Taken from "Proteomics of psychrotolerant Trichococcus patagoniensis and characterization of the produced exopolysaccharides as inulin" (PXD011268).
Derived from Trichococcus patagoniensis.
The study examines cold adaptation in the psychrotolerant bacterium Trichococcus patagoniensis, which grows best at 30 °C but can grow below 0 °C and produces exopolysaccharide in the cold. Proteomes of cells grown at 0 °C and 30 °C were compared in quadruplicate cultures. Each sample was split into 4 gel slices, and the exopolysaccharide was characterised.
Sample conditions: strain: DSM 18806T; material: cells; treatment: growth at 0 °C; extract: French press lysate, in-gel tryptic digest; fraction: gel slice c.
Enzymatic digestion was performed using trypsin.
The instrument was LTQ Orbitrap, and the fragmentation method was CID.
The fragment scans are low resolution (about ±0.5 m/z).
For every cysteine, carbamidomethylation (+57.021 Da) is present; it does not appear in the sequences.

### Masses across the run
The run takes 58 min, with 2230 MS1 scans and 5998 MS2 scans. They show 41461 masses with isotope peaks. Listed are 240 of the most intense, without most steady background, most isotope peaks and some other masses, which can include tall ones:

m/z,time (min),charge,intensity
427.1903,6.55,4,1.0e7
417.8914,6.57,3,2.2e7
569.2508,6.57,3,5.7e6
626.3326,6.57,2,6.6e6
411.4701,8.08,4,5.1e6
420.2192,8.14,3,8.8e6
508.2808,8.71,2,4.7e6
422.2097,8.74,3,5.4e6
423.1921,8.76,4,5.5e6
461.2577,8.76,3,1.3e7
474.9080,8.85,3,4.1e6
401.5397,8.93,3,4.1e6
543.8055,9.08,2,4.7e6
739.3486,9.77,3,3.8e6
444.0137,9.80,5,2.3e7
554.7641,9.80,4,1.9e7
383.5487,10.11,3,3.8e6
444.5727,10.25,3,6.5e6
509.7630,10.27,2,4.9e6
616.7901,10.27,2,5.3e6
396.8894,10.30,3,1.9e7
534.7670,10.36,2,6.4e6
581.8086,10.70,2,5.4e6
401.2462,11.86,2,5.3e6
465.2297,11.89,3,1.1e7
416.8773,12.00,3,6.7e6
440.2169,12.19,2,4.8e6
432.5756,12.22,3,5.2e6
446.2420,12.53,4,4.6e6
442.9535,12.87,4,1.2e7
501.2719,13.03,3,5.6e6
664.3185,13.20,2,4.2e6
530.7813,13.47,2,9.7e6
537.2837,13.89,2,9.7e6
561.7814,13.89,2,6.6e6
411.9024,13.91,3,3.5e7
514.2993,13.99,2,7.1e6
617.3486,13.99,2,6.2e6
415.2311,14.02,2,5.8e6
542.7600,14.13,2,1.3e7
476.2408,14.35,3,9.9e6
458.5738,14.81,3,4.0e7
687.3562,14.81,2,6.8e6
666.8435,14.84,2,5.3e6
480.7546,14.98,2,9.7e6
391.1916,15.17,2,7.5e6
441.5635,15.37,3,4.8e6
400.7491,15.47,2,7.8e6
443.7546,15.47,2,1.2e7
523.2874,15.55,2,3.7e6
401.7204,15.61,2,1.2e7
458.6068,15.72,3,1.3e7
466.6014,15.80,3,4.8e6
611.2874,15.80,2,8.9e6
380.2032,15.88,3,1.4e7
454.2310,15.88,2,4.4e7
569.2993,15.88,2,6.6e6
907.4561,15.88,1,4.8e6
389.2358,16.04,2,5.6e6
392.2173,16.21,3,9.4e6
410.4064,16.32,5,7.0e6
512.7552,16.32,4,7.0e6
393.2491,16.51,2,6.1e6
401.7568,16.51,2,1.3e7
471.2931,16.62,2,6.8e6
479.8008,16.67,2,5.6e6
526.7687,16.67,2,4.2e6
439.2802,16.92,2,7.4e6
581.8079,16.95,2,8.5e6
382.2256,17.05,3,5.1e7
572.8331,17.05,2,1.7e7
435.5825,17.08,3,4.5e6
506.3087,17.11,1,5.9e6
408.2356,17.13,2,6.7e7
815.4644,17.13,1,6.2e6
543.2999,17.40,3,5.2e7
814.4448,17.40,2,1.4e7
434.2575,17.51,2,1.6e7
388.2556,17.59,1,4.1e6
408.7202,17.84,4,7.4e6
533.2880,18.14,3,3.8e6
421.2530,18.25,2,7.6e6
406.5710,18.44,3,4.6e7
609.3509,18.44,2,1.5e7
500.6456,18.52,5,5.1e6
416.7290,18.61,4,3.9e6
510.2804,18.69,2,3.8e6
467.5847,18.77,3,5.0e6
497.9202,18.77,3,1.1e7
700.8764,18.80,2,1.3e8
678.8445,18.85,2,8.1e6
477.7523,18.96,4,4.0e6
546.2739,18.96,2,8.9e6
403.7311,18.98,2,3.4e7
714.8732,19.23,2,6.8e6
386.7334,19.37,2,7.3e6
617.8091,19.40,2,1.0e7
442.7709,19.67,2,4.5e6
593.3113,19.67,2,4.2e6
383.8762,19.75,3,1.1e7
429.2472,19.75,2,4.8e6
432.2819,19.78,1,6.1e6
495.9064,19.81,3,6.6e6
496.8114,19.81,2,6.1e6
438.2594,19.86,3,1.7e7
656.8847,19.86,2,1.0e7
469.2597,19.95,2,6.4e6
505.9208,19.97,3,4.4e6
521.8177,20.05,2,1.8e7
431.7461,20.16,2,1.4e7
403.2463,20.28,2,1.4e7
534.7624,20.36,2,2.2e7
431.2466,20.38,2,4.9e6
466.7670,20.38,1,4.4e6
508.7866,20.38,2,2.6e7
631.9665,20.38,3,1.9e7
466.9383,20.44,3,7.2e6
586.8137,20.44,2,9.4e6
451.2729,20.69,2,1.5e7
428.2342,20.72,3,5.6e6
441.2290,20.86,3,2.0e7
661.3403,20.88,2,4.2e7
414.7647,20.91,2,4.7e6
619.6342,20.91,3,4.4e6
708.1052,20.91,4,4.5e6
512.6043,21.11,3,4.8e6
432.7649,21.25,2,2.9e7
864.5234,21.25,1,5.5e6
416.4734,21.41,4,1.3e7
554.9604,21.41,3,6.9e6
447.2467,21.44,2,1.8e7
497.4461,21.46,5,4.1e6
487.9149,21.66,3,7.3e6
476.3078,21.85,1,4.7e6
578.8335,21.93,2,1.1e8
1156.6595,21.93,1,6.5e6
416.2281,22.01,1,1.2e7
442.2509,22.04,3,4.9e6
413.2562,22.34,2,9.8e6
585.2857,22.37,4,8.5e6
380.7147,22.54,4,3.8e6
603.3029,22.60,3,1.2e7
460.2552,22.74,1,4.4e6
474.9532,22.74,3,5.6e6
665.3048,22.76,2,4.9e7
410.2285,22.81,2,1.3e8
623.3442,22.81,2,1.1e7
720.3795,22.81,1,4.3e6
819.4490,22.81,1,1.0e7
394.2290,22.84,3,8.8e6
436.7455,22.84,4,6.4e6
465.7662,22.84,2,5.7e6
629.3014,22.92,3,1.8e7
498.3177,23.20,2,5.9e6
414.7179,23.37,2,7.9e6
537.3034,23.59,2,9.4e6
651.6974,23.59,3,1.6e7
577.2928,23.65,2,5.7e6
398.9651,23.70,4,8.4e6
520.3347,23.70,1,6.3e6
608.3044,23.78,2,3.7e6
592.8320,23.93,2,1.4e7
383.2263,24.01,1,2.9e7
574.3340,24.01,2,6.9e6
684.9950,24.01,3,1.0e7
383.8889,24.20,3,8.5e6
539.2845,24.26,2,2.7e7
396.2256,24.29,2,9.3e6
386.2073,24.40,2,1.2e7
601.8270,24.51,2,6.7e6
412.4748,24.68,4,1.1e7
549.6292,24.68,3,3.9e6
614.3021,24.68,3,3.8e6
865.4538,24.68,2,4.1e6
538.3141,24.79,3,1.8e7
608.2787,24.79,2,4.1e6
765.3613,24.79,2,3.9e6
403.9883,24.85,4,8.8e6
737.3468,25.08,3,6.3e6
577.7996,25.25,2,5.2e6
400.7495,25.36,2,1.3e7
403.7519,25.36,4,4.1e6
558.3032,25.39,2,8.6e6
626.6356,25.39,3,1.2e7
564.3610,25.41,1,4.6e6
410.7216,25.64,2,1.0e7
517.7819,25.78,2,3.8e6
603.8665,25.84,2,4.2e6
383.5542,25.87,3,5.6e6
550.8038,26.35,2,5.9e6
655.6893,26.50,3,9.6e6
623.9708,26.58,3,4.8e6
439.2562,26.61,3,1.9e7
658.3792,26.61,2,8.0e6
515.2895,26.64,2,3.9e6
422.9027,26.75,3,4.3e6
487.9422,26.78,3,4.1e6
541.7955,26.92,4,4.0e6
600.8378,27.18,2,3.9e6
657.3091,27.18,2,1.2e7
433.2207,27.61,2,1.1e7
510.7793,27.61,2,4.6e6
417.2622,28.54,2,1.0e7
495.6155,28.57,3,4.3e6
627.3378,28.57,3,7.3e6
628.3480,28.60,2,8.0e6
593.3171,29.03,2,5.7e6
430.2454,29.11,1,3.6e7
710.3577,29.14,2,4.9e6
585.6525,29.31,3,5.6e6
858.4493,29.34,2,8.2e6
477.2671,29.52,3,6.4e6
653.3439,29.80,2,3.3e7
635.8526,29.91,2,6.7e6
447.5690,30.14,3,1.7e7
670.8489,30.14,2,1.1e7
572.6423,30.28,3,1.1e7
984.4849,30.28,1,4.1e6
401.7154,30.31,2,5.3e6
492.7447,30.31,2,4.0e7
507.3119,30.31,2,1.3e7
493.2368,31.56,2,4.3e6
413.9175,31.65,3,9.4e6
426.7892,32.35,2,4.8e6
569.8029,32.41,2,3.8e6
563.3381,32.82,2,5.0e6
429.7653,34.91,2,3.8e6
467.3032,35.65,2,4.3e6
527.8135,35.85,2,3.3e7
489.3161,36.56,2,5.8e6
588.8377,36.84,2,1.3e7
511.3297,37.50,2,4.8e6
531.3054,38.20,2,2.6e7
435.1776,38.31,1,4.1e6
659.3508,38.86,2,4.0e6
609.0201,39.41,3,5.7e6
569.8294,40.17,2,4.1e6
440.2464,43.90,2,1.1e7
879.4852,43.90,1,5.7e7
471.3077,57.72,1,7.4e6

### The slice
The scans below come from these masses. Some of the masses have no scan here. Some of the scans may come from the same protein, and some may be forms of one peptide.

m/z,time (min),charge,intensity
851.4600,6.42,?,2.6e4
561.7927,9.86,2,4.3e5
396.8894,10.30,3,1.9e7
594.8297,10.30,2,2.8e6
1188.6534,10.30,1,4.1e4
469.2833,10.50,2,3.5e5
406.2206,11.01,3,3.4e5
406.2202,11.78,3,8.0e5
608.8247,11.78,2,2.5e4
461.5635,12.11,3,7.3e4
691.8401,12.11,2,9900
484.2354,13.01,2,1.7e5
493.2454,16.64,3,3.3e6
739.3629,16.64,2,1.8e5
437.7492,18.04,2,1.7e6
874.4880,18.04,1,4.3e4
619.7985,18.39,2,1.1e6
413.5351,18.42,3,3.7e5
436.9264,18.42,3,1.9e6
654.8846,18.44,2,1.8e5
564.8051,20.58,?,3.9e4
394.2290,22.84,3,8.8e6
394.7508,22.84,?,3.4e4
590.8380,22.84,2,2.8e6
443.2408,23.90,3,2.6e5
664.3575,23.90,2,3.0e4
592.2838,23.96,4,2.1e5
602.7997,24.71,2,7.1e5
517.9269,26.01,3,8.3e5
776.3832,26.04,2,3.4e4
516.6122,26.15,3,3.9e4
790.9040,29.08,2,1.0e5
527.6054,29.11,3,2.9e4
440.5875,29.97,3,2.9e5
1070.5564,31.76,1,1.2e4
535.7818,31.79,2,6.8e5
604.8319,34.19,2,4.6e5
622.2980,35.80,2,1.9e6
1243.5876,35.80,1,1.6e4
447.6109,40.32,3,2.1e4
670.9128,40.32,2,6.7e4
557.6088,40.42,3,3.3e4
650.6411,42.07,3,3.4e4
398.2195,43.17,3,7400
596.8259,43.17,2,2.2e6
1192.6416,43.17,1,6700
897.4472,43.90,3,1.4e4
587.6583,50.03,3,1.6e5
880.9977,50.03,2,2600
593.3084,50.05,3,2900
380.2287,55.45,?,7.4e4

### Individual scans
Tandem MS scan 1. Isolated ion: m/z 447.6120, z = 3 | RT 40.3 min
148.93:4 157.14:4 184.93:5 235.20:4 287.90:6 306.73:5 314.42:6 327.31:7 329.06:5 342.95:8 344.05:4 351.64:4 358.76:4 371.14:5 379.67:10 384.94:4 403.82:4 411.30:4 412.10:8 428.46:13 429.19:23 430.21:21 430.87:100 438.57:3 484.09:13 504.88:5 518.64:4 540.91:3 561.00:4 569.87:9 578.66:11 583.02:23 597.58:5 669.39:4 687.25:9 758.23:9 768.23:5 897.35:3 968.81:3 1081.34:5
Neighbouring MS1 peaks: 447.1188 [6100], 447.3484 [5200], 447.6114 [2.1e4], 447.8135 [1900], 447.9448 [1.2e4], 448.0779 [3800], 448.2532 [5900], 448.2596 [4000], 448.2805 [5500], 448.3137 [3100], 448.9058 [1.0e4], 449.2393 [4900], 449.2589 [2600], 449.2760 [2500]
What it could be:
1. AIELGVANSILIK (near certain, 99%)
Source protein: Enolase (eno, A0A2T5IN80)
Fragment annotation: 184.93: b2, 379.67: y7++, 428.46: b9++, 429.19: y8++, 484.09: b5, 569.87: y11-H2O++, 578.66: y11++, 583.02: b6, 597.58: b12++, 687.25: y6, 758.23: y7, 768.23: b8, 897.35: y9-NH3, 1081.34: b11

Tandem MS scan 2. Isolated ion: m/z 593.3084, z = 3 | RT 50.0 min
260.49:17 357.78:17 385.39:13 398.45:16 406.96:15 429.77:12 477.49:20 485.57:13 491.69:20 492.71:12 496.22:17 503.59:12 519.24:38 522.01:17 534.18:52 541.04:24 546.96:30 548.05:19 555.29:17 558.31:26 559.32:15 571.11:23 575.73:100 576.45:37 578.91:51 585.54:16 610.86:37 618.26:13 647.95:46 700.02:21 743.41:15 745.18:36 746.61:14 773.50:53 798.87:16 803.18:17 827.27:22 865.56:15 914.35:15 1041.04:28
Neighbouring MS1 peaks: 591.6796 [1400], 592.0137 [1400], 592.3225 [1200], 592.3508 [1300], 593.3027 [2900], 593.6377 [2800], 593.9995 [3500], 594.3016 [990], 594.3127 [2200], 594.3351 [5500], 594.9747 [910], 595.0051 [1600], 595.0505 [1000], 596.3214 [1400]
What it could be:
1. VDNAADILGLTEYLDR (toss-up, 60%)
Source protein: Carbohydrate ABC transporter ATP-binding protein (CUT1 family) (C8U37_11175, A0A2T5IJI8), if the peptide is right
Fragment annotation: 406.96: b8++, 491.69: b10++, 745.18: b14++, 773.50: y14-H2O++

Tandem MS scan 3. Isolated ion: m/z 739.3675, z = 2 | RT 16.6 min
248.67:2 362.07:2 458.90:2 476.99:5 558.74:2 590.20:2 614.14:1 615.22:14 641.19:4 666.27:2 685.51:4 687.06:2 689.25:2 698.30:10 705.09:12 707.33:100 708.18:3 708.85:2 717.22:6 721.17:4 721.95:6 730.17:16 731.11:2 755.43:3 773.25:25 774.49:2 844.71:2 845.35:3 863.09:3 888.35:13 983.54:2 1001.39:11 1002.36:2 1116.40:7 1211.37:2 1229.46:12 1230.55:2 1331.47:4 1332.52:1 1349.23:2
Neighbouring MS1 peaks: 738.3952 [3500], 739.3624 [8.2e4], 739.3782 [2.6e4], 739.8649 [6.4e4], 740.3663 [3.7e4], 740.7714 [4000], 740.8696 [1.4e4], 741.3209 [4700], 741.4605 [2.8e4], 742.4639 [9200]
What it could be:
1. TM(ox)IDLDGTPNKEK (near certain, 99%)
Source protein: Enolase (eno, A0A2T5IN80)
Fragment annotation: 362.07: b3, 458.90: b4-H2O, 476.99: b4, 558.74: y10++, 590.20: b5, 615.22: y5, 687.06: b6-H2O, 698.30: y6-H2O, 705.09: b6, 730.17: prec-H2O++, 773.25: y7, 845.35: b8-H2O, 863.09: b8, 888.35: y8, 1001.39: y9, 1002.36: y9 isotope, 1116.40: y10, 1211.37: y11-H2O, 1229.46: y11, 1230.55: y11 isotope, 1331.47: b12, 1332.52: b12 isotope

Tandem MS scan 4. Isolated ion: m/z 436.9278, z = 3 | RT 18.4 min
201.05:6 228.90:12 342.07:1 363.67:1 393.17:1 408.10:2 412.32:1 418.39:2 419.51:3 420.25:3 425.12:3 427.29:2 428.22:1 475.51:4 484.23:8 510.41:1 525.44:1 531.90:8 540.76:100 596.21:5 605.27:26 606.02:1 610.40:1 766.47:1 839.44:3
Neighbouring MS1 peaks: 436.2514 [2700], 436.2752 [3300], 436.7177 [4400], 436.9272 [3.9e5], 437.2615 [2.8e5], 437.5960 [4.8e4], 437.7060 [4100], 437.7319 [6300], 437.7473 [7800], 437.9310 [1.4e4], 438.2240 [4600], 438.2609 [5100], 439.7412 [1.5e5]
What it could be:
1. VEIQLNSIHKK (near certain, 99%)
Source protein: Carbohydrate ABC transporter ATP-binding protein (CUT1 family) (C8U37_11175, A0A2T5IJI8)
Fragment annotation: 201.05: a2, 228.90: b2, 420.25: y7++, 484.23: y8++, 531.90: y9-H2O++, 540.76: y9++, 596.21: y10-H2O++, 605.27: y10++, 839.44: y7

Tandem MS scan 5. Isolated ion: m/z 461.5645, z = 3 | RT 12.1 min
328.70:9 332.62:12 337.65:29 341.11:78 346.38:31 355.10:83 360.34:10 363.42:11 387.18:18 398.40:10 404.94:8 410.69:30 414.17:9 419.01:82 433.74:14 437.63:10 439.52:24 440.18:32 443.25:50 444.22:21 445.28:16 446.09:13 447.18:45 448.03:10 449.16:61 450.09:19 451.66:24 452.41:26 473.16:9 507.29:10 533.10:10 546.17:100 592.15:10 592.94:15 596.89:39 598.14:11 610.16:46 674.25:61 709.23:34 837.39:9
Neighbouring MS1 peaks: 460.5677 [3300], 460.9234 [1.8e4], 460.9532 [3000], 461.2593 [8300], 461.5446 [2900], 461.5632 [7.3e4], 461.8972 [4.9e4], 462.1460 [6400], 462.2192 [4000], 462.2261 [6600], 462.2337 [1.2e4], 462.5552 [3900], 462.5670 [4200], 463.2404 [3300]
What it could be:
1. KM(ox)GYNVQVENGK (near certain, 99%)
Source protein: Putative N6-adenine-specific DNA methylase (C8U37_10954, A0A2T5IKE1)
Fragment annotation: 328.70: y6-H2O++, 337.65: y6++, 355.10: b6++, 387.18: y7++, 419.01: b7++, 447.18: y4, 448.03: y4 isotope, 533.10: b9++, 546.17: y5, 592.15: b5-H2O, 610.16: b5, 674.25: y6, 709.23: b6, 837.39: b7

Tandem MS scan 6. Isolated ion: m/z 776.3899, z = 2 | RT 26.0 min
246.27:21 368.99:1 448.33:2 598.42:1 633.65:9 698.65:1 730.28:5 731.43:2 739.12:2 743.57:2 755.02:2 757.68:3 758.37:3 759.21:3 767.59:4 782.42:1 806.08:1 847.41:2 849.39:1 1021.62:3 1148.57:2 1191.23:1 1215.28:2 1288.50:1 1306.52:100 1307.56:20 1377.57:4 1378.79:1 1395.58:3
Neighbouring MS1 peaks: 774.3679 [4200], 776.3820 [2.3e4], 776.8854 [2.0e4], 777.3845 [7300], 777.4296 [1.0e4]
What it could be:
1. VGETEFICRVDAR (very likely, 90%)
Source protein: Carbohydrate ABC transporter ATP-binding protein (CUT1 family) (C8U37_11175, A0A2T5IJI8)
Fragment annotation: 246.27: y2, 633.65: y10++, 767.59: prec-H2O++, 1148.57: y9-NH3, 1288.50: b11-H2O, 1306.52: b11, 1307.56: b11 isotope, 1395.58: y11

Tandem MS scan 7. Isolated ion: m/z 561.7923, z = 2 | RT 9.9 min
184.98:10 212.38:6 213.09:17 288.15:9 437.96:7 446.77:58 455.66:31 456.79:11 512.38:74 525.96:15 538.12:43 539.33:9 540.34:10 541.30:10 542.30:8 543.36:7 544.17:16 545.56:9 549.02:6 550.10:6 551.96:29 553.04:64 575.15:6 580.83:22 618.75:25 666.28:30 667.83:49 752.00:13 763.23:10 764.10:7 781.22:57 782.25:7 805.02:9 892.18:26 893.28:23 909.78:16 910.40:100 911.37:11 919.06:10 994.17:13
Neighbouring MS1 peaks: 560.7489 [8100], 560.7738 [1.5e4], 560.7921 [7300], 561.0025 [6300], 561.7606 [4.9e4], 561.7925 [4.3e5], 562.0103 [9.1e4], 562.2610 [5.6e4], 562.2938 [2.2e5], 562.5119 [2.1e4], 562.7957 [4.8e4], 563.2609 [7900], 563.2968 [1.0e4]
What it could be:
1. VLEDKGYNGK (very likely, 90%)
Source protein: Carbohydrate ABC transporter ATP-binding protein (CUT1 family) (C8U37_11175, A0A2T5IJI8)
Fragment annotation: 184.98: a2, 213.09: b2, 455.66: y8++, 512.38: y9++, 538.12: y5, 553.04: prec-H2O++, 666.28: y6, 763.23: y7-H2O, 781.22: y7, 782.25: y7 isotope, 910.40: y8, 911.37: y8 isotope

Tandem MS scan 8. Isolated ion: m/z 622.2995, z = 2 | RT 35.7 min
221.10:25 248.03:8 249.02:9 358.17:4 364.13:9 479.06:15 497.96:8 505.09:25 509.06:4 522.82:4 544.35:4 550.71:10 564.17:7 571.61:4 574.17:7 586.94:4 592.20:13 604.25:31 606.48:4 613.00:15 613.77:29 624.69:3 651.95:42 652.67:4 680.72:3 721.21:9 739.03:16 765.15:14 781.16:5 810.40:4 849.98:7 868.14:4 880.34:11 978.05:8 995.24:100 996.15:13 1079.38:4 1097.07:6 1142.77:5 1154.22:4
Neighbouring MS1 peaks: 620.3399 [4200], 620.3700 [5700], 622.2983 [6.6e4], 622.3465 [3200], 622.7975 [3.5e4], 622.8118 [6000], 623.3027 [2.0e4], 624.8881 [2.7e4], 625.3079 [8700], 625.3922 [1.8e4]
What it could be:
1. TFDDLFEQTK (near certain, 99%)
Source protein: Putative N6-adenine-specific DNA methylase (C8U37_10954, A0A2T5IKE1)
Fragment annotation: 221.10: a2, 248.03: y2, 249.02: b2, 358.17: y3-H2O, 364.13: b3, 479.06: b4, 497.96: y8++, 505.09: y4, 564.17: a5, 571.61: y9++, 574.17: b5-H2O, 592.20: b5, 613.00: prec-H2O++, 651.95: y5, 721.21: b6-H2O, 739.03: b6, 765.15: y6, 868.14: b7, 880.34: y7, 995.24: y8, 1079.38: b9-H2O

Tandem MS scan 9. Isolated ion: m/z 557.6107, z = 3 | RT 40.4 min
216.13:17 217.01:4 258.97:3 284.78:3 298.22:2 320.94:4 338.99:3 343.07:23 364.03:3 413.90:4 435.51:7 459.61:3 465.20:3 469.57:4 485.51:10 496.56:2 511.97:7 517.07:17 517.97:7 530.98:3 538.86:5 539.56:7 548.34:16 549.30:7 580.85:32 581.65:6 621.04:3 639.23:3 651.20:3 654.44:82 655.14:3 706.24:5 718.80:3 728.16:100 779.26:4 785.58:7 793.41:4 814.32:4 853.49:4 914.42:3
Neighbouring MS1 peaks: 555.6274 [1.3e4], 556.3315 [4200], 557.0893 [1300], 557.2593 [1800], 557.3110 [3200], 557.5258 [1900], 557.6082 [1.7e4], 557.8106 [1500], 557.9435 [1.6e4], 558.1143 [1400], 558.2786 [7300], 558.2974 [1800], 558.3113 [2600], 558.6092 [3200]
What it could be:
1. TDFFQYWGTRPPR (near certain, 99%)
Source protein: Putative N6-adenine-specific DNA methylase (C8U37_10954, A0A2T5IKE1)
Fragment annotation: 364.03: b3, 435.51: y7++, 485.51: b7-H2O++ or y11+++, 517.07: y8++, 580.85: y9++, 639.23: b5, 654.44: y10++, 728.16: y11++, 785.58: y12++

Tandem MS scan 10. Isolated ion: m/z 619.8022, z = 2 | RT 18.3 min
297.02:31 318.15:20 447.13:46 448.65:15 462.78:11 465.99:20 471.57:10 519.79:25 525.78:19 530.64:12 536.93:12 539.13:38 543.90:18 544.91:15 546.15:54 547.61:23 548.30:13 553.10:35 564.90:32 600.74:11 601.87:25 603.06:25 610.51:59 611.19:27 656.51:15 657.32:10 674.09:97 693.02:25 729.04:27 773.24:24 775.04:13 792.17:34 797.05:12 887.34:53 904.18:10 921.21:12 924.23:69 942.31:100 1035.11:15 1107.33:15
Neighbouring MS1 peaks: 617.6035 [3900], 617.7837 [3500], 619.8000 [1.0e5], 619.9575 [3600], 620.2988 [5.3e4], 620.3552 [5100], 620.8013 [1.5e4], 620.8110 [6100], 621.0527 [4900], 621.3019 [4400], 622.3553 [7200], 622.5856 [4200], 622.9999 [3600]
Against scan 5, this peptide measures about 144.08 Da lighter. Recurring here: scan 5's y4, y5 and y6. Moved by the same mass: that scan's b5 to 465.99 (b4 here), b6 to 564.90 (b5 here), b7 to 693.02 (b6 here).
What it could be:
1. MGYNVQVENGK (near certain, 99%)
Source protein: Putative N6-adenine-specific DNA methylase (C8U37_10954, A0A2T5IKE1)
Fragment annotation: 318.15: y3, 447.13: y4, 465.99: b4, 525.78: y9++, 546.15: y5, 564.90: b5, 610.51: prec-H2O++, 674.09: y6, 693.02: b6, 773.24: y7, 775.04: b7-NH3, 792.17: b7, 887.34: y8, 904.18: b8-NH3, 921.21: b8, 1035.11: b9, 1107.33: y10

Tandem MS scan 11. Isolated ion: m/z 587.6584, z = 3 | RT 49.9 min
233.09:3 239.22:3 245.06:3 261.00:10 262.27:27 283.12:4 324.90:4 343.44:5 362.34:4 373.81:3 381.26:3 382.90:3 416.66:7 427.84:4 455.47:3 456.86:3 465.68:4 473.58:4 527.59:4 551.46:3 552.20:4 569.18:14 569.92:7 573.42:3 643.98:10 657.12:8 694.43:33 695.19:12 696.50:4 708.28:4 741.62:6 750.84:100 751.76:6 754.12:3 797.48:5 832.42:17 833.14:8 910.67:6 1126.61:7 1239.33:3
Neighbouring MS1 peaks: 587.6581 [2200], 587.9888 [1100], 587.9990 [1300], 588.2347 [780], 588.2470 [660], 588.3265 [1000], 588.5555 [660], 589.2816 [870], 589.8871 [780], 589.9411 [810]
What it could be:
1. PYITDILAREVLDSR (very likely, 90%)
Source protein: Enolase (eno, A0A2T5IN80)
Fragment annotation: 233.09: a2, 245.06: y2-NH3, 261.00: b2, 262.27: y2, 473.58: y8++, 643.98: y11++, 694.43: y12++, 750.84: y13++ or b13++, 832.42: y14++

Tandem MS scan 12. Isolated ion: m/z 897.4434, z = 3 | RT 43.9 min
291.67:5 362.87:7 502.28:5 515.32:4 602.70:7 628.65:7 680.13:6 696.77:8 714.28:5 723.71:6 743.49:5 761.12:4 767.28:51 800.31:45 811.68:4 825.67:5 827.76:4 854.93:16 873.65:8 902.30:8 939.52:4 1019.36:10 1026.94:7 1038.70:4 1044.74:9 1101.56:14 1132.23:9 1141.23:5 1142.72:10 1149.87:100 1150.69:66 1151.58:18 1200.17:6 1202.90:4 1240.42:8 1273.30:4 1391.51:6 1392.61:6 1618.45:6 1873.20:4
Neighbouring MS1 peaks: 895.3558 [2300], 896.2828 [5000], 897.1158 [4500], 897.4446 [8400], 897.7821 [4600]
What it could be:
1. AGYVPGKDVVLAMDAASSEFYN(deam)KEK (toss-up, 60%)
Source protein: Enolase (eno, A0A2T5IN80), if the peptide is right
Fragment annotation: 502.28: y4-NH3, 761.12: y13++, 767.28: y21+++, 854.93: y23+++, 902.30: y16++, 1101.56: y20++, 1132.23: y9, 1200.17: y22++

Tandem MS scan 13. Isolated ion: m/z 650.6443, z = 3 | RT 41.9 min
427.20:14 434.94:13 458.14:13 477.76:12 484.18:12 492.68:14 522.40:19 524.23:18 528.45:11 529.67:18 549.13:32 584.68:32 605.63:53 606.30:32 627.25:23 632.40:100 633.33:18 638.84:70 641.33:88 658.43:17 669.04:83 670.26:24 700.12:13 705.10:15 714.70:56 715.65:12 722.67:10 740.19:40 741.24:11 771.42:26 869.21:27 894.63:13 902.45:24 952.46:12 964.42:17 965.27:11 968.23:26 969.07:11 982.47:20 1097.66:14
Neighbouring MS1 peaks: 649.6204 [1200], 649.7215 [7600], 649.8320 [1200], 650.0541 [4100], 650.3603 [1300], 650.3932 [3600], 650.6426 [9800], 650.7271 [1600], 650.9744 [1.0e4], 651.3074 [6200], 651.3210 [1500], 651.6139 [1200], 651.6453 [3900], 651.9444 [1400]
What it could be:
1. DFHSPGEVIDLAFNM(ox)NK (near certain, 99%)
Source protein: Carbohydrate ABC transporter ATP-binding protein (CUT1 family) (C8U37_11175, A0A2T5IJI8)
Fragment annotation: 522.40: y4, 549.13: b10++, 605.63: b11++, 632.40: b12-H2O++, 641.33: b6 or b12++, 669.04: y5, 714.70: b13++, 740.19: y6, 741.24: y6 isotope, 869.21: b8, 902.45: b16++, 964.42: b9-H2O, 965.27: b9-H2O isotope, 982.47: b9, 1097.66: b10

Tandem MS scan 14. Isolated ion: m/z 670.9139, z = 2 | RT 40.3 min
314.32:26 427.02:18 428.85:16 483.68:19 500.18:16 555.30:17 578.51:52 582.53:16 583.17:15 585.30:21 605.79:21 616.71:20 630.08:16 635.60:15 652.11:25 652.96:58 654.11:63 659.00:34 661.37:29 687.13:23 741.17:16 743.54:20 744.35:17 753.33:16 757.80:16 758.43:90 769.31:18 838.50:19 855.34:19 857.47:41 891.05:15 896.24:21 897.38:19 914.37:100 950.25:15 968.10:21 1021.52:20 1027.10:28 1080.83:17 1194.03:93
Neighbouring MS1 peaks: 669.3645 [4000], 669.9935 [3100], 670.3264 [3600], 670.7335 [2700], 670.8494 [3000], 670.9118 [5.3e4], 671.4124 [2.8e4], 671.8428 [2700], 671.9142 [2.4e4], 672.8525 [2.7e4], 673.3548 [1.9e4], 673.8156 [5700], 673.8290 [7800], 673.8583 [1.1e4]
Same neutral mass as scan 1, in a different charge state and at about the same time. Shared peaks include that scan's b6, y6, y7 and y11++.
What it could be:
1. AIELGVANSILIK (near certain, 99%)
Source protein: Enolase (eno, A0A2T5IN80)
Fragment annotation: 427.02: b4, 555.30: y5-H2O or a6, 578.51: y11++, 583.17: b6, 635.60: y12++, 654.11: b7, 687.13: y6, 758.43: y7, 855.34: b9, 857.47: y8, 914.37: y9, 950.25: b10-H2O

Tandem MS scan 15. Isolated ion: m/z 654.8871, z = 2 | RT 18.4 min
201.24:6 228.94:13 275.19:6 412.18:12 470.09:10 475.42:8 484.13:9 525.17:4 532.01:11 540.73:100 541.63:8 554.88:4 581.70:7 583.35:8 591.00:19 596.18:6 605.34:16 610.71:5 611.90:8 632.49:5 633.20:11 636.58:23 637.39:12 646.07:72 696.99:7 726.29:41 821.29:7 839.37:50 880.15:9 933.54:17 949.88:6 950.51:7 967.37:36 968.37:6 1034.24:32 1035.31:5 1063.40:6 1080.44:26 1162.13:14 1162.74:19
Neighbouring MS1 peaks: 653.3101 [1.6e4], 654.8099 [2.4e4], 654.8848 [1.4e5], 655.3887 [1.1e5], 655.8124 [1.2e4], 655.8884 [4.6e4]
The same neutral mass as scan 4, at another charge and at about the same time. The peaks in common include scan 4's b2, y7, y8++, y9++ and y10++.
What it could be:
1. VEIQLNSIHKK (near certain, 99%)
Source protein: Carbohydrate ABC transporter ATP-binding protein (CUT1 family) (C8U37_11175, A0A2T5IJI8)
Fragment annotation: 228.94: b2, 275.19: y2, 412.18: y3, 470.09: b4, 475.42: y8-H2O++, 484.13: y8++, 525.17: y4, 540.73: y9++, 581.70: b10++, 583.35: b5, 596.18: y10-H2O++, 605.34: y10++, 646.07: prec-H2O++, 696.99: b6, 726.29: y6, 821.29: y7-H2O, 839.37: y7, 880.15: b8-NH3, 950.51: y8-NH3, 967.37: y8, 968.37: y8 isotope, 1034.24: b9, 1035.31: b9 isotope, 1063.40: y9-NH3, 1080.44: y9, 1162.74: b10

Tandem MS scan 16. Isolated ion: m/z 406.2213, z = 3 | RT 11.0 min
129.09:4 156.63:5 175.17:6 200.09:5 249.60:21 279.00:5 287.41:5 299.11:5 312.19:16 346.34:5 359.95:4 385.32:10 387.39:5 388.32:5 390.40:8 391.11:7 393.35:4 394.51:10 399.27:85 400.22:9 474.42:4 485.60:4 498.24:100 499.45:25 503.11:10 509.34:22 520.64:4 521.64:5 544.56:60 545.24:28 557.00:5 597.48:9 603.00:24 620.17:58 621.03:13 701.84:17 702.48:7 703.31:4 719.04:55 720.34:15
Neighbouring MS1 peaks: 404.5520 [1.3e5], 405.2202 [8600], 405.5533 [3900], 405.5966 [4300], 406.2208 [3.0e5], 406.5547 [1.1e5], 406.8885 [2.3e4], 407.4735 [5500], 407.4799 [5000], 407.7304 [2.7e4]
What it could be:
1. KAGYT(fo)AVVSHR (likely, 65%)
Source protein: Enolase (eno, A0A2T5IN80), if the peptide is right
Fragment annotation: 129.09: b3++, 156.63: y2++, 175.17: y1, 249.60: y4++, 299.11: y5++, 312.19: y2, 399.27: y3, 400.22: y3 isotope, 498.24: y4, 509.34: y9++, 544.56: y10++, 597.48: y5, 620.17: b6, 621.03: b6 isotope

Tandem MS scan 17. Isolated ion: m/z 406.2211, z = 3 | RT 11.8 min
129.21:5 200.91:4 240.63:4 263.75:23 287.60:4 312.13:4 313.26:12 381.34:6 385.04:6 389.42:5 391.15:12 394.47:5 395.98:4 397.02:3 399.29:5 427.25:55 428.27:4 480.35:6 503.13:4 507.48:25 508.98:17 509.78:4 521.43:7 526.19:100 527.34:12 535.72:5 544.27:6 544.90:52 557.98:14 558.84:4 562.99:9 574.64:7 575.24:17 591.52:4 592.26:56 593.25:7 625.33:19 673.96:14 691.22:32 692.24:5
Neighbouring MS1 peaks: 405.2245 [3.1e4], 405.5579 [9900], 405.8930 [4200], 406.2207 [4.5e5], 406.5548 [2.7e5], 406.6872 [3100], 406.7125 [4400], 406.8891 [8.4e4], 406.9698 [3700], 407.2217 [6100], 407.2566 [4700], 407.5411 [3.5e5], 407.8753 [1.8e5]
What it could be:
1. KAGYTAVVS(fo)HR (very likely, 90%)
Source protein: Enolase (eno, A0A2T5IN80)
Fragment annotation: 129.21: b3++, 263.75: y4++, 312.13: y2, 313.26: y5++, 395.98: b8++, 399.29: y7++, 427.25: y3, 428.27: y3 isotope, 521.43: b5, 526.19: y4, 527.34: y4 isotope, 544.90: y10++, 575.24: b6-NH3, 592.26: b6, 593.25: b6 isotope, 625.33: y5, 691.22: b7, 692.24: b7 isotope

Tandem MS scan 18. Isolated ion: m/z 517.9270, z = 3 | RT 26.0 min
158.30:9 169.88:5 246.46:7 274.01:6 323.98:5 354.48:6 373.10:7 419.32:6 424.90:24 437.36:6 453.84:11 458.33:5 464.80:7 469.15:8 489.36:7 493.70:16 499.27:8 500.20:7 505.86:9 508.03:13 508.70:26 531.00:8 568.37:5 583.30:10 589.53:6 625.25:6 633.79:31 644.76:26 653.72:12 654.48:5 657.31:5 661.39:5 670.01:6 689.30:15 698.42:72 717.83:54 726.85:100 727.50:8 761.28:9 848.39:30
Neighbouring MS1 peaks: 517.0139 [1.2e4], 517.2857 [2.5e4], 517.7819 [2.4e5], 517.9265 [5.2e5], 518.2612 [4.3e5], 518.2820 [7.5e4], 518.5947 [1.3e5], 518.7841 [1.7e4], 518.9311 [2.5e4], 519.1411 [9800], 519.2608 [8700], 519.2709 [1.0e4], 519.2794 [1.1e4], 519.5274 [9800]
What it could be:
1. VGETEFICRVDAR (near certain, 99%)
Source protein: Carbohydrate ABC transporter ATP-binding protein (CUT1 family) (C8U37_11175, A0A2T5IJI8)
Fragment annotation: 583.30: y9++, 633.79: y10++, 644.76: b11-H2O++, 653.72: b11++, 689.30: b12++ or y11-H2O++, 698.42: y11++, 717.83: y12-H2O++, 726.85: y12++

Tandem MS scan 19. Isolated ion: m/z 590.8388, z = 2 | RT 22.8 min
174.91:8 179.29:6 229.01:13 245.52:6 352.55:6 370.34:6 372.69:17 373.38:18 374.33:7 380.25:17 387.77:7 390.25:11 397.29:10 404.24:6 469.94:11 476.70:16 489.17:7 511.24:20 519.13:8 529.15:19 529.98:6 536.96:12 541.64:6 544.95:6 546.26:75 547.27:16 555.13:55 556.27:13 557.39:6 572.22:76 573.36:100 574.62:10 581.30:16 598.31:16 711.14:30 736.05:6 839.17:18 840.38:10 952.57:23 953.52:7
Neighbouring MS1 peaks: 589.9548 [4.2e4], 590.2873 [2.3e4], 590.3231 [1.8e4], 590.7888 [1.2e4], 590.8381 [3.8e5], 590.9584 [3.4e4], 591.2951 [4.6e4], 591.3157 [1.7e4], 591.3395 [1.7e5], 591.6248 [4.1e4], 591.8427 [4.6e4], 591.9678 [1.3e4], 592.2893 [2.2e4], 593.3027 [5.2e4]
Against scan 15, this peptide measures about 128.10 Da lighter. Recurring here: that scan's b2 and b4. Shifted by that mass: that scan's y4 to 397.29 (y3 here), y6 to 598.31 (y5 here), y7 to 711.14 (y6 here), y8 to 839.17 (y7 here), y9 to 952.57 (y8 here).
What it could be:
1. VEIQLNSIHK (near certain, 99%)
Source protein: Carbohydrate ABC transporter ATP-binding protein (CUT1 family) (C8U37_11175, A0A2T5IJI8)
Fragment annotation: 229.01: b2, 380.25: y3-NH3, 397.29: y3, 469.94: b4, 476.70: y8++, 598.31: y5, 711.14: y6, 839.17: y7, 952.57: y8, 953.52: y8 isotope

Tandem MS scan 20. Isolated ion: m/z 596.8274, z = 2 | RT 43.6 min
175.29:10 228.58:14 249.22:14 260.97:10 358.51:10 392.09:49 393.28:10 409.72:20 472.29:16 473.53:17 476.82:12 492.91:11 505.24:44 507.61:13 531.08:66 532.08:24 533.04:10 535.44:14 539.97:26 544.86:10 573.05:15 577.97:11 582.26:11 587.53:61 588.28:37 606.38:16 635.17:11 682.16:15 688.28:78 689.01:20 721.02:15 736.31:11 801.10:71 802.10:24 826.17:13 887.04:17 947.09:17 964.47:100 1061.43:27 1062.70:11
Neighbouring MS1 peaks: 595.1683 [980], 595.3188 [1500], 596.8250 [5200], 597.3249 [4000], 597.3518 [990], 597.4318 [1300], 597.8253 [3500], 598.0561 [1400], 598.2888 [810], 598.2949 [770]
What it could be:
1. MPYITDILAR (near certain, 99%)
Source protein: Enolase (eno, A0A2T5IN80)
Fragment annotation: 175.29: y1, 392.09: b3, 393.28: b3 isotope, 472.29: y4, 505.24: b4, 531.08: y9++, 606.38: b5, 688.28: y6, 801.10: y7, 802.10: y7 isotope, 964.47: y8, 1061.43: y9

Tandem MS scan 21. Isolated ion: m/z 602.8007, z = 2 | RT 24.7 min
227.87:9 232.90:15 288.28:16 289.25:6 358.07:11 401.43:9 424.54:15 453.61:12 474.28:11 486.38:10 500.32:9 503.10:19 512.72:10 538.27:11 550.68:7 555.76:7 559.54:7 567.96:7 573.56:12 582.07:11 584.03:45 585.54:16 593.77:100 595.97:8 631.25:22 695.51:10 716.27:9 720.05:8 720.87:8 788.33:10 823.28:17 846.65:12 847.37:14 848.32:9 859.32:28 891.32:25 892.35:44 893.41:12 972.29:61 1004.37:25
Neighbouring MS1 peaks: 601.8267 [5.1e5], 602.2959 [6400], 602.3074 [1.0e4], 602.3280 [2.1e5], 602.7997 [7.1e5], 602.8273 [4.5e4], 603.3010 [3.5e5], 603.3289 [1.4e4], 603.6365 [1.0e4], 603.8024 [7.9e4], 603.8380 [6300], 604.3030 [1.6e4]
What it could be:
1. TMIDLDGTPNK (very likely, 90%)
Source protein: Enolase (eno, A0A2T5IN80)
Fragment annotation: 232.90: b2, 358.07: y3, 593.77: prec-H2O++, 631.25: y6, 847.37: b8, 848.32: b8 isotope, 859.32: y8, 972.29: y9

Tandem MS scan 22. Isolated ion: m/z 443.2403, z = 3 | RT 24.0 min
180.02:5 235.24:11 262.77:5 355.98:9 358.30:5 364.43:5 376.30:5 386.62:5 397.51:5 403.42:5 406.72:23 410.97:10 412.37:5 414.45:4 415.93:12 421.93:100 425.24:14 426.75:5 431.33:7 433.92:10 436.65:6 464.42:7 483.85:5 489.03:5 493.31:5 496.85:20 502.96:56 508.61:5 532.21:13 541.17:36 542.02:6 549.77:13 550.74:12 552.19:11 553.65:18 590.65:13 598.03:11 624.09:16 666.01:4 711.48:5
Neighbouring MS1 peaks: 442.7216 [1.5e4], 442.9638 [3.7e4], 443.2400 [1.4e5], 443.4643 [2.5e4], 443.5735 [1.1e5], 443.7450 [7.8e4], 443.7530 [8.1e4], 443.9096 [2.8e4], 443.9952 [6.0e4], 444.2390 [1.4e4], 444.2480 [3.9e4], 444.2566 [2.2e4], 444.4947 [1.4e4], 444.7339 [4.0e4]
What it could be:
1. M(ox)VEIQLNSIHK (very likely, 85%)
Source protein: Carbohydrate ABC transporter ATP-binding protein (CUT1 family) (C8U37_11175, A0A2T5IJI8)
Fragment annotation: 376.30: b3, 541.17: y9++, 711.48: y6

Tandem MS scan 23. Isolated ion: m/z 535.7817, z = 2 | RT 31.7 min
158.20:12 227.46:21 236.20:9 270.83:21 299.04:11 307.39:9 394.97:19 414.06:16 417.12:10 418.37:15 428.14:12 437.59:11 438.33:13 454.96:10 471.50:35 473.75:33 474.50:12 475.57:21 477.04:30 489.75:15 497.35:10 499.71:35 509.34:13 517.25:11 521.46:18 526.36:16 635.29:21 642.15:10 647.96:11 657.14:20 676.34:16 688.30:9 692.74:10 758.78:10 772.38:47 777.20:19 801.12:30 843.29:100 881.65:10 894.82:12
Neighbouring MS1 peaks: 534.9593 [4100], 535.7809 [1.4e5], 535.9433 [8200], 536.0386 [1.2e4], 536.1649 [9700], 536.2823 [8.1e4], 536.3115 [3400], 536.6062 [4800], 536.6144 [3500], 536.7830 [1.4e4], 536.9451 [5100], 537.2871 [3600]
What it could be:
1. AGVADYVTFK (near certain, 99%)
Source protein: Putative N6-adenine-specific DNA methylase (C8U37_10954, A0A2T5IKE1)
Fragment annotation: 299.04: b4, 394.97: y3, 414.06: b5, 471.50: y8++, 657.14: y5, 676.34: b7, 772.38: y6, 777.20: b8, 843.29: y7

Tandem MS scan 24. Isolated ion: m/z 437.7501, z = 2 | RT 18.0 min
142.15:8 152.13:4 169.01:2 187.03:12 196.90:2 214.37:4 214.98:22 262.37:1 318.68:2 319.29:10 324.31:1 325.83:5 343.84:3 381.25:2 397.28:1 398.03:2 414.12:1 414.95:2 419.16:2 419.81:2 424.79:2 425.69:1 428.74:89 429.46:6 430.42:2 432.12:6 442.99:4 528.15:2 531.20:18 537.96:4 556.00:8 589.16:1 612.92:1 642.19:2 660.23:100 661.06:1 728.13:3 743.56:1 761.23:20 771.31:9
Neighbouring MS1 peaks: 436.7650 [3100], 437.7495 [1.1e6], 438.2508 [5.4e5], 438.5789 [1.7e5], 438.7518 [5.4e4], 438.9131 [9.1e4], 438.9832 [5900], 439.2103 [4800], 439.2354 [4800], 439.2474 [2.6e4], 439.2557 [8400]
What it could be:
1. LTEVLGDK (near certain, 99%)
Source protein: Enolase (eno, A0A2T5IN80)
Fragment annotation: 187.03: a2, 196.90: b2-H2O, 214.98: b2, 319.29: y3, 325.83: b3-H2O, 343.84: b3, 428.74: prec-H2O++, 432.12: y4, 442.99: b4, 528.15: a5, 531.20: y5, 556.00: b5, 660.23: y6, 661.06: y6 isotope, 728.13: b7, 761.23: y7

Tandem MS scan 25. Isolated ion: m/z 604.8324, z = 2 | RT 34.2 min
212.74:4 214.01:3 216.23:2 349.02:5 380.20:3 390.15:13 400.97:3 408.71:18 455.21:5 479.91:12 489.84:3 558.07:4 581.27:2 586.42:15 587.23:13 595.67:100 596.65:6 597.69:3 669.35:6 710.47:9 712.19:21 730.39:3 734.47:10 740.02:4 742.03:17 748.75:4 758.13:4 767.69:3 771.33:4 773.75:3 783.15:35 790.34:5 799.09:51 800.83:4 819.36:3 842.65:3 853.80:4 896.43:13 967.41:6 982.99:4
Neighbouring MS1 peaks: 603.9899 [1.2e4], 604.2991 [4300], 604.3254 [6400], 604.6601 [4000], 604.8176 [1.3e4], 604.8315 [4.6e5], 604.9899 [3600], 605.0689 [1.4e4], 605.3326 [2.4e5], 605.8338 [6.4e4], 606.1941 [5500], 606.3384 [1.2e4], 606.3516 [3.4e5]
What it could be:
1. QLALADFTTTK (near certain, 99%)
Source protein: Putative N6-adenine-specific DNA methylase (C8U37_10954, A0A2T5IKE1)
Fragment annotation: 214.01: a2, 349.02: y3, 595.67: prec-H2O++, 712.19: y6, 783.15: y7, 896.43: y8, 967.41: y9

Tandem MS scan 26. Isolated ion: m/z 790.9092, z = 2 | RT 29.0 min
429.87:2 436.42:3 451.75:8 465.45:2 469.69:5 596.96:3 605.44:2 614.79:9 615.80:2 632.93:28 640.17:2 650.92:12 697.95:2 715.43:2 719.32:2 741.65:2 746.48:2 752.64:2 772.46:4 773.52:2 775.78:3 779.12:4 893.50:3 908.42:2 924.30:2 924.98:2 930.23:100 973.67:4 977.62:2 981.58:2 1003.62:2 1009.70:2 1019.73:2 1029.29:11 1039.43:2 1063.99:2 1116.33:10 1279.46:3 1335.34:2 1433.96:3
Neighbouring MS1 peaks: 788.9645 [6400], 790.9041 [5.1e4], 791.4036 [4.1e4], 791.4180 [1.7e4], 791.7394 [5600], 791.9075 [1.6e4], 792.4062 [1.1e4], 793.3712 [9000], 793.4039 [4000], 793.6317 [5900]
What it could be:
1. STLYSVPDCQAIVK (very likely, 90%)
Source protein: Putative N6-adenine-specific DNA methylase (C8U37_10954, A0A2T5IKE1)
Fragment annotation: 465.45: y8++, 632.93: b6-H2O, 930.23: y8, 1029.29: y9, 1116.33: y10, 1279.46: y11, 1335.34: b12

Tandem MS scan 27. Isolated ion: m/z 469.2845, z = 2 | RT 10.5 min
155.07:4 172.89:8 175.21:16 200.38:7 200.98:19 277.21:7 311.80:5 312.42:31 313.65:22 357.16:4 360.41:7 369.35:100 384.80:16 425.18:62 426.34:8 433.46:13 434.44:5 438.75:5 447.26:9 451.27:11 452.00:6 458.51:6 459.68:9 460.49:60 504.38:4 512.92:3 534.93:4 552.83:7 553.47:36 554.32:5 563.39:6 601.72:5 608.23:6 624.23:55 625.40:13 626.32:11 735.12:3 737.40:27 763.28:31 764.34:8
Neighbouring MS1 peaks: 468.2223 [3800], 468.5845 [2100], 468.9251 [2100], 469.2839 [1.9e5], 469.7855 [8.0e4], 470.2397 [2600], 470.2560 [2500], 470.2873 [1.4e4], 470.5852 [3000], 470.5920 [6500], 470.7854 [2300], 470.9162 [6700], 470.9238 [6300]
What it could be:
1. AEIAKLHR (near certain, 99%)
Source protein: Carbohydrate ABC transporter ATP-binding protein (CUT1 family) (C8U37_11175, A0A2T5IJI8)
Fragment annotation: 172.89: a2, 175.21: y1, 200.98: b2, 277.21: y4++, 312.42: y5++ or y2, 357.16: a4, 369.35: y6++, 425.18: y3, 426.34: y3 isotope, 460.49: prec-H2O++, 553.47: y4, 554.32: y4 isotope, 608.23: b6-H2O, 624.23: y5, 625.40: y5 isotope, 737.40: y6, 763.28: b7, 764.34: b7 isotope

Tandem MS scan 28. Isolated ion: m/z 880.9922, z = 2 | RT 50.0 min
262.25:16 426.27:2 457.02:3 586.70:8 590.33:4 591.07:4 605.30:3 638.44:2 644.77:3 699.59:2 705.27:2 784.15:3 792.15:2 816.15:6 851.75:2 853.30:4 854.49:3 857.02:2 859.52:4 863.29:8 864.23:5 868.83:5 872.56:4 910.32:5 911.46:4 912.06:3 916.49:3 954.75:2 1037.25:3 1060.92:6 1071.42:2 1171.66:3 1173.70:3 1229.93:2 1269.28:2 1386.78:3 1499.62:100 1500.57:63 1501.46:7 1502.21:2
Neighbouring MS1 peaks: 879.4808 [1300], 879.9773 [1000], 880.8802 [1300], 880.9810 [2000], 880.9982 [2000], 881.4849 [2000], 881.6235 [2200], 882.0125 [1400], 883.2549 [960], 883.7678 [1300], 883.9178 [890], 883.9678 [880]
What it could be:
1. PYITDILAREVLDSR (very likely, 90%)
Source protein: Enolase (eno, A0A2T5IN80)
Fragment annotation: 262.25: y2, 457.02: b4-H2O, 586.70: b10++ or y10++, 590.33: b5, 1171.66: y10, 1499.62: b13

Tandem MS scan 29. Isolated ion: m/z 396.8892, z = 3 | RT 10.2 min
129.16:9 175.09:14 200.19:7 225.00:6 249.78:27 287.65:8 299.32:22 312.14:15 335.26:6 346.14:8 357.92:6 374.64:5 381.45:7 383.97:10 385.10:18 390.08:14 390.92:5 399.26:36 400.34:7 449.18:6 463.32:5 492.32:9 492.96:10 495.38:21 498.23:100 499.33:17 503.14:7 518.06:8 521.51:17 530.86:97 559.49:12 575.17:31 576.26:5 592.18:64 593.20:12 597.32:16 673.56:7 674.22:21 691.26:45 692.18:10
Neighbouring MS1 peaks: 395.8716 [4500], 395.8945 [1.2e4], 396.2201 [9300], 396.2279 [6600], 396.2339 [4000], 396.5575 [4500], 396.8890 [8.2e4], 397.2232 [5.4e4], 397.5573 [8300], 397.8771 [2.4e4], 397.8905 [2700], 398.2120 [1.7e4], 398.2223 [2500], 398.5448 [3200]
Against scan 17, the neutral mass is about 28.00 Da lighter. The peaks in common include that scan's b3++, b6, b7 and y2. Moved by the same mass, divided by the ion's charge: scan 17's y3 to 399.26, y4 to 498.23, y4++ to 249.78, y5 to 597.32, y5++ to 299.32.
What it could be:
1. KAGYTAVVSHR (near certain, 99%)
Source protein: Enolase (eno, A0A2T5IN80)
Fragment annotation: 129.16: b3++, 175.09: y1, 249.78: y4++, 287.65: b6-H2O++, 299.32: y5++, 312.14: y2, 346.14: b7++, 385.10: y7++, 399.26: y3, 400.34: y3 isotope, 495.38: y9++, 498.23: y4, 499.33: y4 isotope, 503.14: b5-H2O, 530.86: y10++, 592.18: b6, 593.20: b6 isotope, 597.32: y5, 691.26: b7, 692.18: b7 isotope

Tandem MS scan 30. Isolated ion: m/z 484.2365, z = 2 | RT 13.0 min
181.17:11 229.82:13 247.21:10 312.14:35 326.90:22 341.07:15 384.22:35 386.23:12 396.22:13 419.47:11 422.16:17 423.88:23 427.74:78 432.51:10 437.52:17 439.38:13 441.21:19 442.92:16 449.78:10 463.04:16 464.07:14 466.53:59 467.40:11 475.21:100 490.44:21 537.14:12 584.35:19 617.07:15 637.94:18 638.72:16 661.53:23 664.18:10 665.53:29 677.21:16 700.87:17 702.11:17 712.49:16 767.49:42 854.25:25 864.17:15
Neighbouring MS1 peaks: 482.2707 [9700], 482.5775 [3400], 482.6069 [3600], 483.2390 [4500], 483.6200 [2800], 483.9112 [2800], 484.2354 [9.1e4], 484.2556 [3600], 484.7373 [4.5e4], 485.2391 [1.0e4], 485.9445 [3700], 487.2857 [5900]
What it could be:
1. LSEYYHR (near certain, 99%)
Source protein: Putative N6-adenine-specific DNA methylase (C8U37_10954, A0A2T5IKE1)
Fragment annotation: 312.14: y2, 384.22: y5++, 427.74: y6++, 767.49: y5, 854.25: y6

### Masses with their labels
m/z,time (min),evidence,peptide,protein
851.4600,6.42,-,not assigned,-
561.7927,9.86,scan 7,VLEDKGYNGK,Carbohydrate ABC transporter ATP-binding protein (CUT1 family) (A0A2T5IJI8)
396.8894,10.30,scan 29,KAGYTAVVSHR,eno
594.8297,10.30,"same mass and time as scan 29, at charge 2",KAGYTAVVSHR,eno
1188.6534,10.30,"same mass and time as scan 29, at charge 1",KAGYTAVVSHR,eno
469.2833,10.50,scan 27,AEIAKLHR,Carbohydrate ABC transporter ATP-binding protein (CUT1 family) (A0A2T5IJI8)
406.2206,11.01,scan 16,KAGYT(fo)AVVSHR (uncertain),"eno, if the peptide is right"
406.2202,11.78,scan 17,KAGYTAVVS(fo)HR,eno
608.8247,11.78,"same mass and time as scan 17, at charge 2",KAGYTAVVS(fo)HR,eno
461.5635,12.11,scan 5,KM(ox)GYNVQVENGK,Putative N6-adenine-specific DNA methylase (A0A2T5IKE1)
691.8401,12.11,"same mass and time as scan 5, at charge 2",KM(ox)GYNVQVENGK,Putative N6-adenine-specific DNA methylase (A0A2T5IKE1)
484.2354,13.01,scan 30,LSEYYHR,Putative N6-adenine-specific DNA methylase (A0A2T5IKE1)
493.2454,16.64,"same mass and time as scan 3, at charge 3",TM(ox)IDLDGTPNKEK,eno
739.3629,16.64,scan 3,TM(ox)IDLDGTPNKEK,eno
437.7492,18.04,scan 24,LTEVLGDK,eno
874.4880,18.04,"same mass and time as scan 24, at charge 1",LTEVLGDK,eno
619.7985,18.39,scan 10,MGYNVQVENGK,Putative N6-adenine-specific DNA methylase (A0A2T5IKE1)
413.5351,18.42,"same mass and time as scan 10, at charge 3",MGYNVQVENGK,Putative N6-adenine-specific DNA methylase (A0A2T5IKE1)
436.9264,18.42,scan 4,VEIQLNSIHKK,Carbohydrate ABC transporter ATP-binding protein (CUT1 family) (A0A2T5IJI8)
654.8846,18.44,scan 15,VEIQLNSIHKK,Carbohydrate ABC transporter ATP-binding protein (CUT1 family) (A0A2T5IJI8)
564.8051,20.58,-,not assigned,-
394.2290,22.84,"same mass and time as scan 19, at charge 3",VEIQLNSIHK,Carbohydrate ABC transporter ATP-binding protein (CUT1 family) (A0A2T5IJI8)
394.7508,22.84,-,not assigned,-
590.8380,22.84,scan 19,VEIQLNSIHK,Carbohydrate ABC transporter ATP-binding protein (CUT1 family) (A0A2T5IJI8)
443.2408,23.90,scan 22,M(ox)VEIQLNSIHK,Carbohydrate ABC transporter ATP-binding protein (CUT1 family) (A0A2T5IJI8)
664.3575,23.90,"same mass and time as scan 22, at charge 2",M(ox)VEIQLNSIHK,Carbohydrate ABC transporter ATP-binding protein (CUT1 family) (A0A2T5IJI8)
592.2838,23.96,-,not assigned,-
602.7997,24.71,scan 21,TMIDLDGTPNK,eno
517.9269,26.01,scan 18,VGETEFICRVDAR,Carbohydrate ABC transporter ATP-binding protein (CUT1 family) (A0A2T5IJI8)
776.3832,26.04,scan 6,VGETEFICRVDAR,Carbohydrate ABC transporter ATP-binding protein (CUT1 family) (A0A2T5IJI8)
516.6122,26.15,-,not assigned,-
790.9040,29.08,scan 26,STLYSVPDCQAIVK,Putative N6-adenine-specific DNA methylase (A0A2T5IKE1)
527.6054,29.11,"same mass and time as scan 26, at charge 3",STLYSVPDCQAIVK,Putative N6-adenine-specific DNA methylase (A0A2T5IKE1)
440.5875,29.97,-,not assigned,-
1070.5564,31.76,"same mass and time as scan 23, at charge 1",AGVADYVTFK,Putative N6-adenine-specific DNA methylase (A0A2T5IKE1)
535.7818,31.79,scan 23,AGVADYVTFK,Putative N6-adenine-specific DNA methylase (A0A2T5IKE1)
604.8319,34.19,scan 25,QLALADFTTTK,Putative N6-adenine-specific DNA methylase (A0A2T5IKE1)
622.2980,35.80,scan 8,TFDDLFEQTK,Putative N6-adenine-specific DNA methylase (A0A2T5IKE1)
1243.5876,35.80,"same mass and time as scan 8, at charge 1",TFDDLFEQTK,Putative N6-adenine-specific DNA methylase (A0A2T5IKE1)
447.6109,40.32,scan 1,AIELGVANSILIK,eno
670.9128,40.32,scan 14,AIELGVANSILIK,eno
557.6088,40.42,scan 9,TDFFQYWGTRPPR,Putative N6-adenine-specific DNA methylase (A0A2T5IKE1)
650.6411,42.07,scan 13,DFHSPGEVIDLAFNM(ox)NK,Carbohydrate ABC transporter ATP-binding protein (CUT1 family) (A0A2T5IJI8)
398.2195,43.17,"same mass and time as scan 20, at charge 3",MPYITDILAR,eno
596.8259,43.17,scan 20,MPYITDILAR,eno
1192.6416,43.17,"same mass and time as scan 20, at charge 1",MPYITDILAR,eno
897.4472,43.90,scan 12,AGYVPGKDVVLAMDAASSEFYN(deam)KEK (uncertain),"eno, if the peptide is right"
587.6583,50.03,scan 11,PYITDILAREVLDSR,eno
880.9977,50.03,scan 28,PYITDILAREVLDSR,eno
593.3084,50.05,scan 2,VDNAADILGLTEYLDR (uncertain),"Carbohydrate ABC transporter ATP-binding protein (CUT1 family) (A0A2T5IJI8), if the peptide is right"
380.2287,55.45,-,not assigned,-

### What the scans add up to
- Scans 1, 3, 11, 14, 17, 20, 21, 24, 28 and 29: 7 peptides of Enolase (eno, A0A2T5IN80). These scans cover residues 1-16, 93-105, 302-309, 328-340 and 359-369 of its 432 residues. Scans 12 and 16 may belong here too.
- Scans 4, 6, 7, 13, 15, 18, 19, 22 and 27: 7 peptides of Carbohydrate ABC transporter ATP-binding protein (CUT1 family) (C8U37_11175, A0A2T5IJI8). These scans cover residues 1-12, 176-183, 270-279 and 325-354 of its 369 residues. Scan 2 may belong here too.
- Scans 5, 8, 9, 10, 23, 25, 26 and 30: 8 peptides of Putative N6-adenine-specific DNA methylase (C8U37_10954, A0A2T5IKE1). These scans cover residues 24-35, 69-78, 101-114, 121-127, 275-295 and 365-377 of its 390 residues.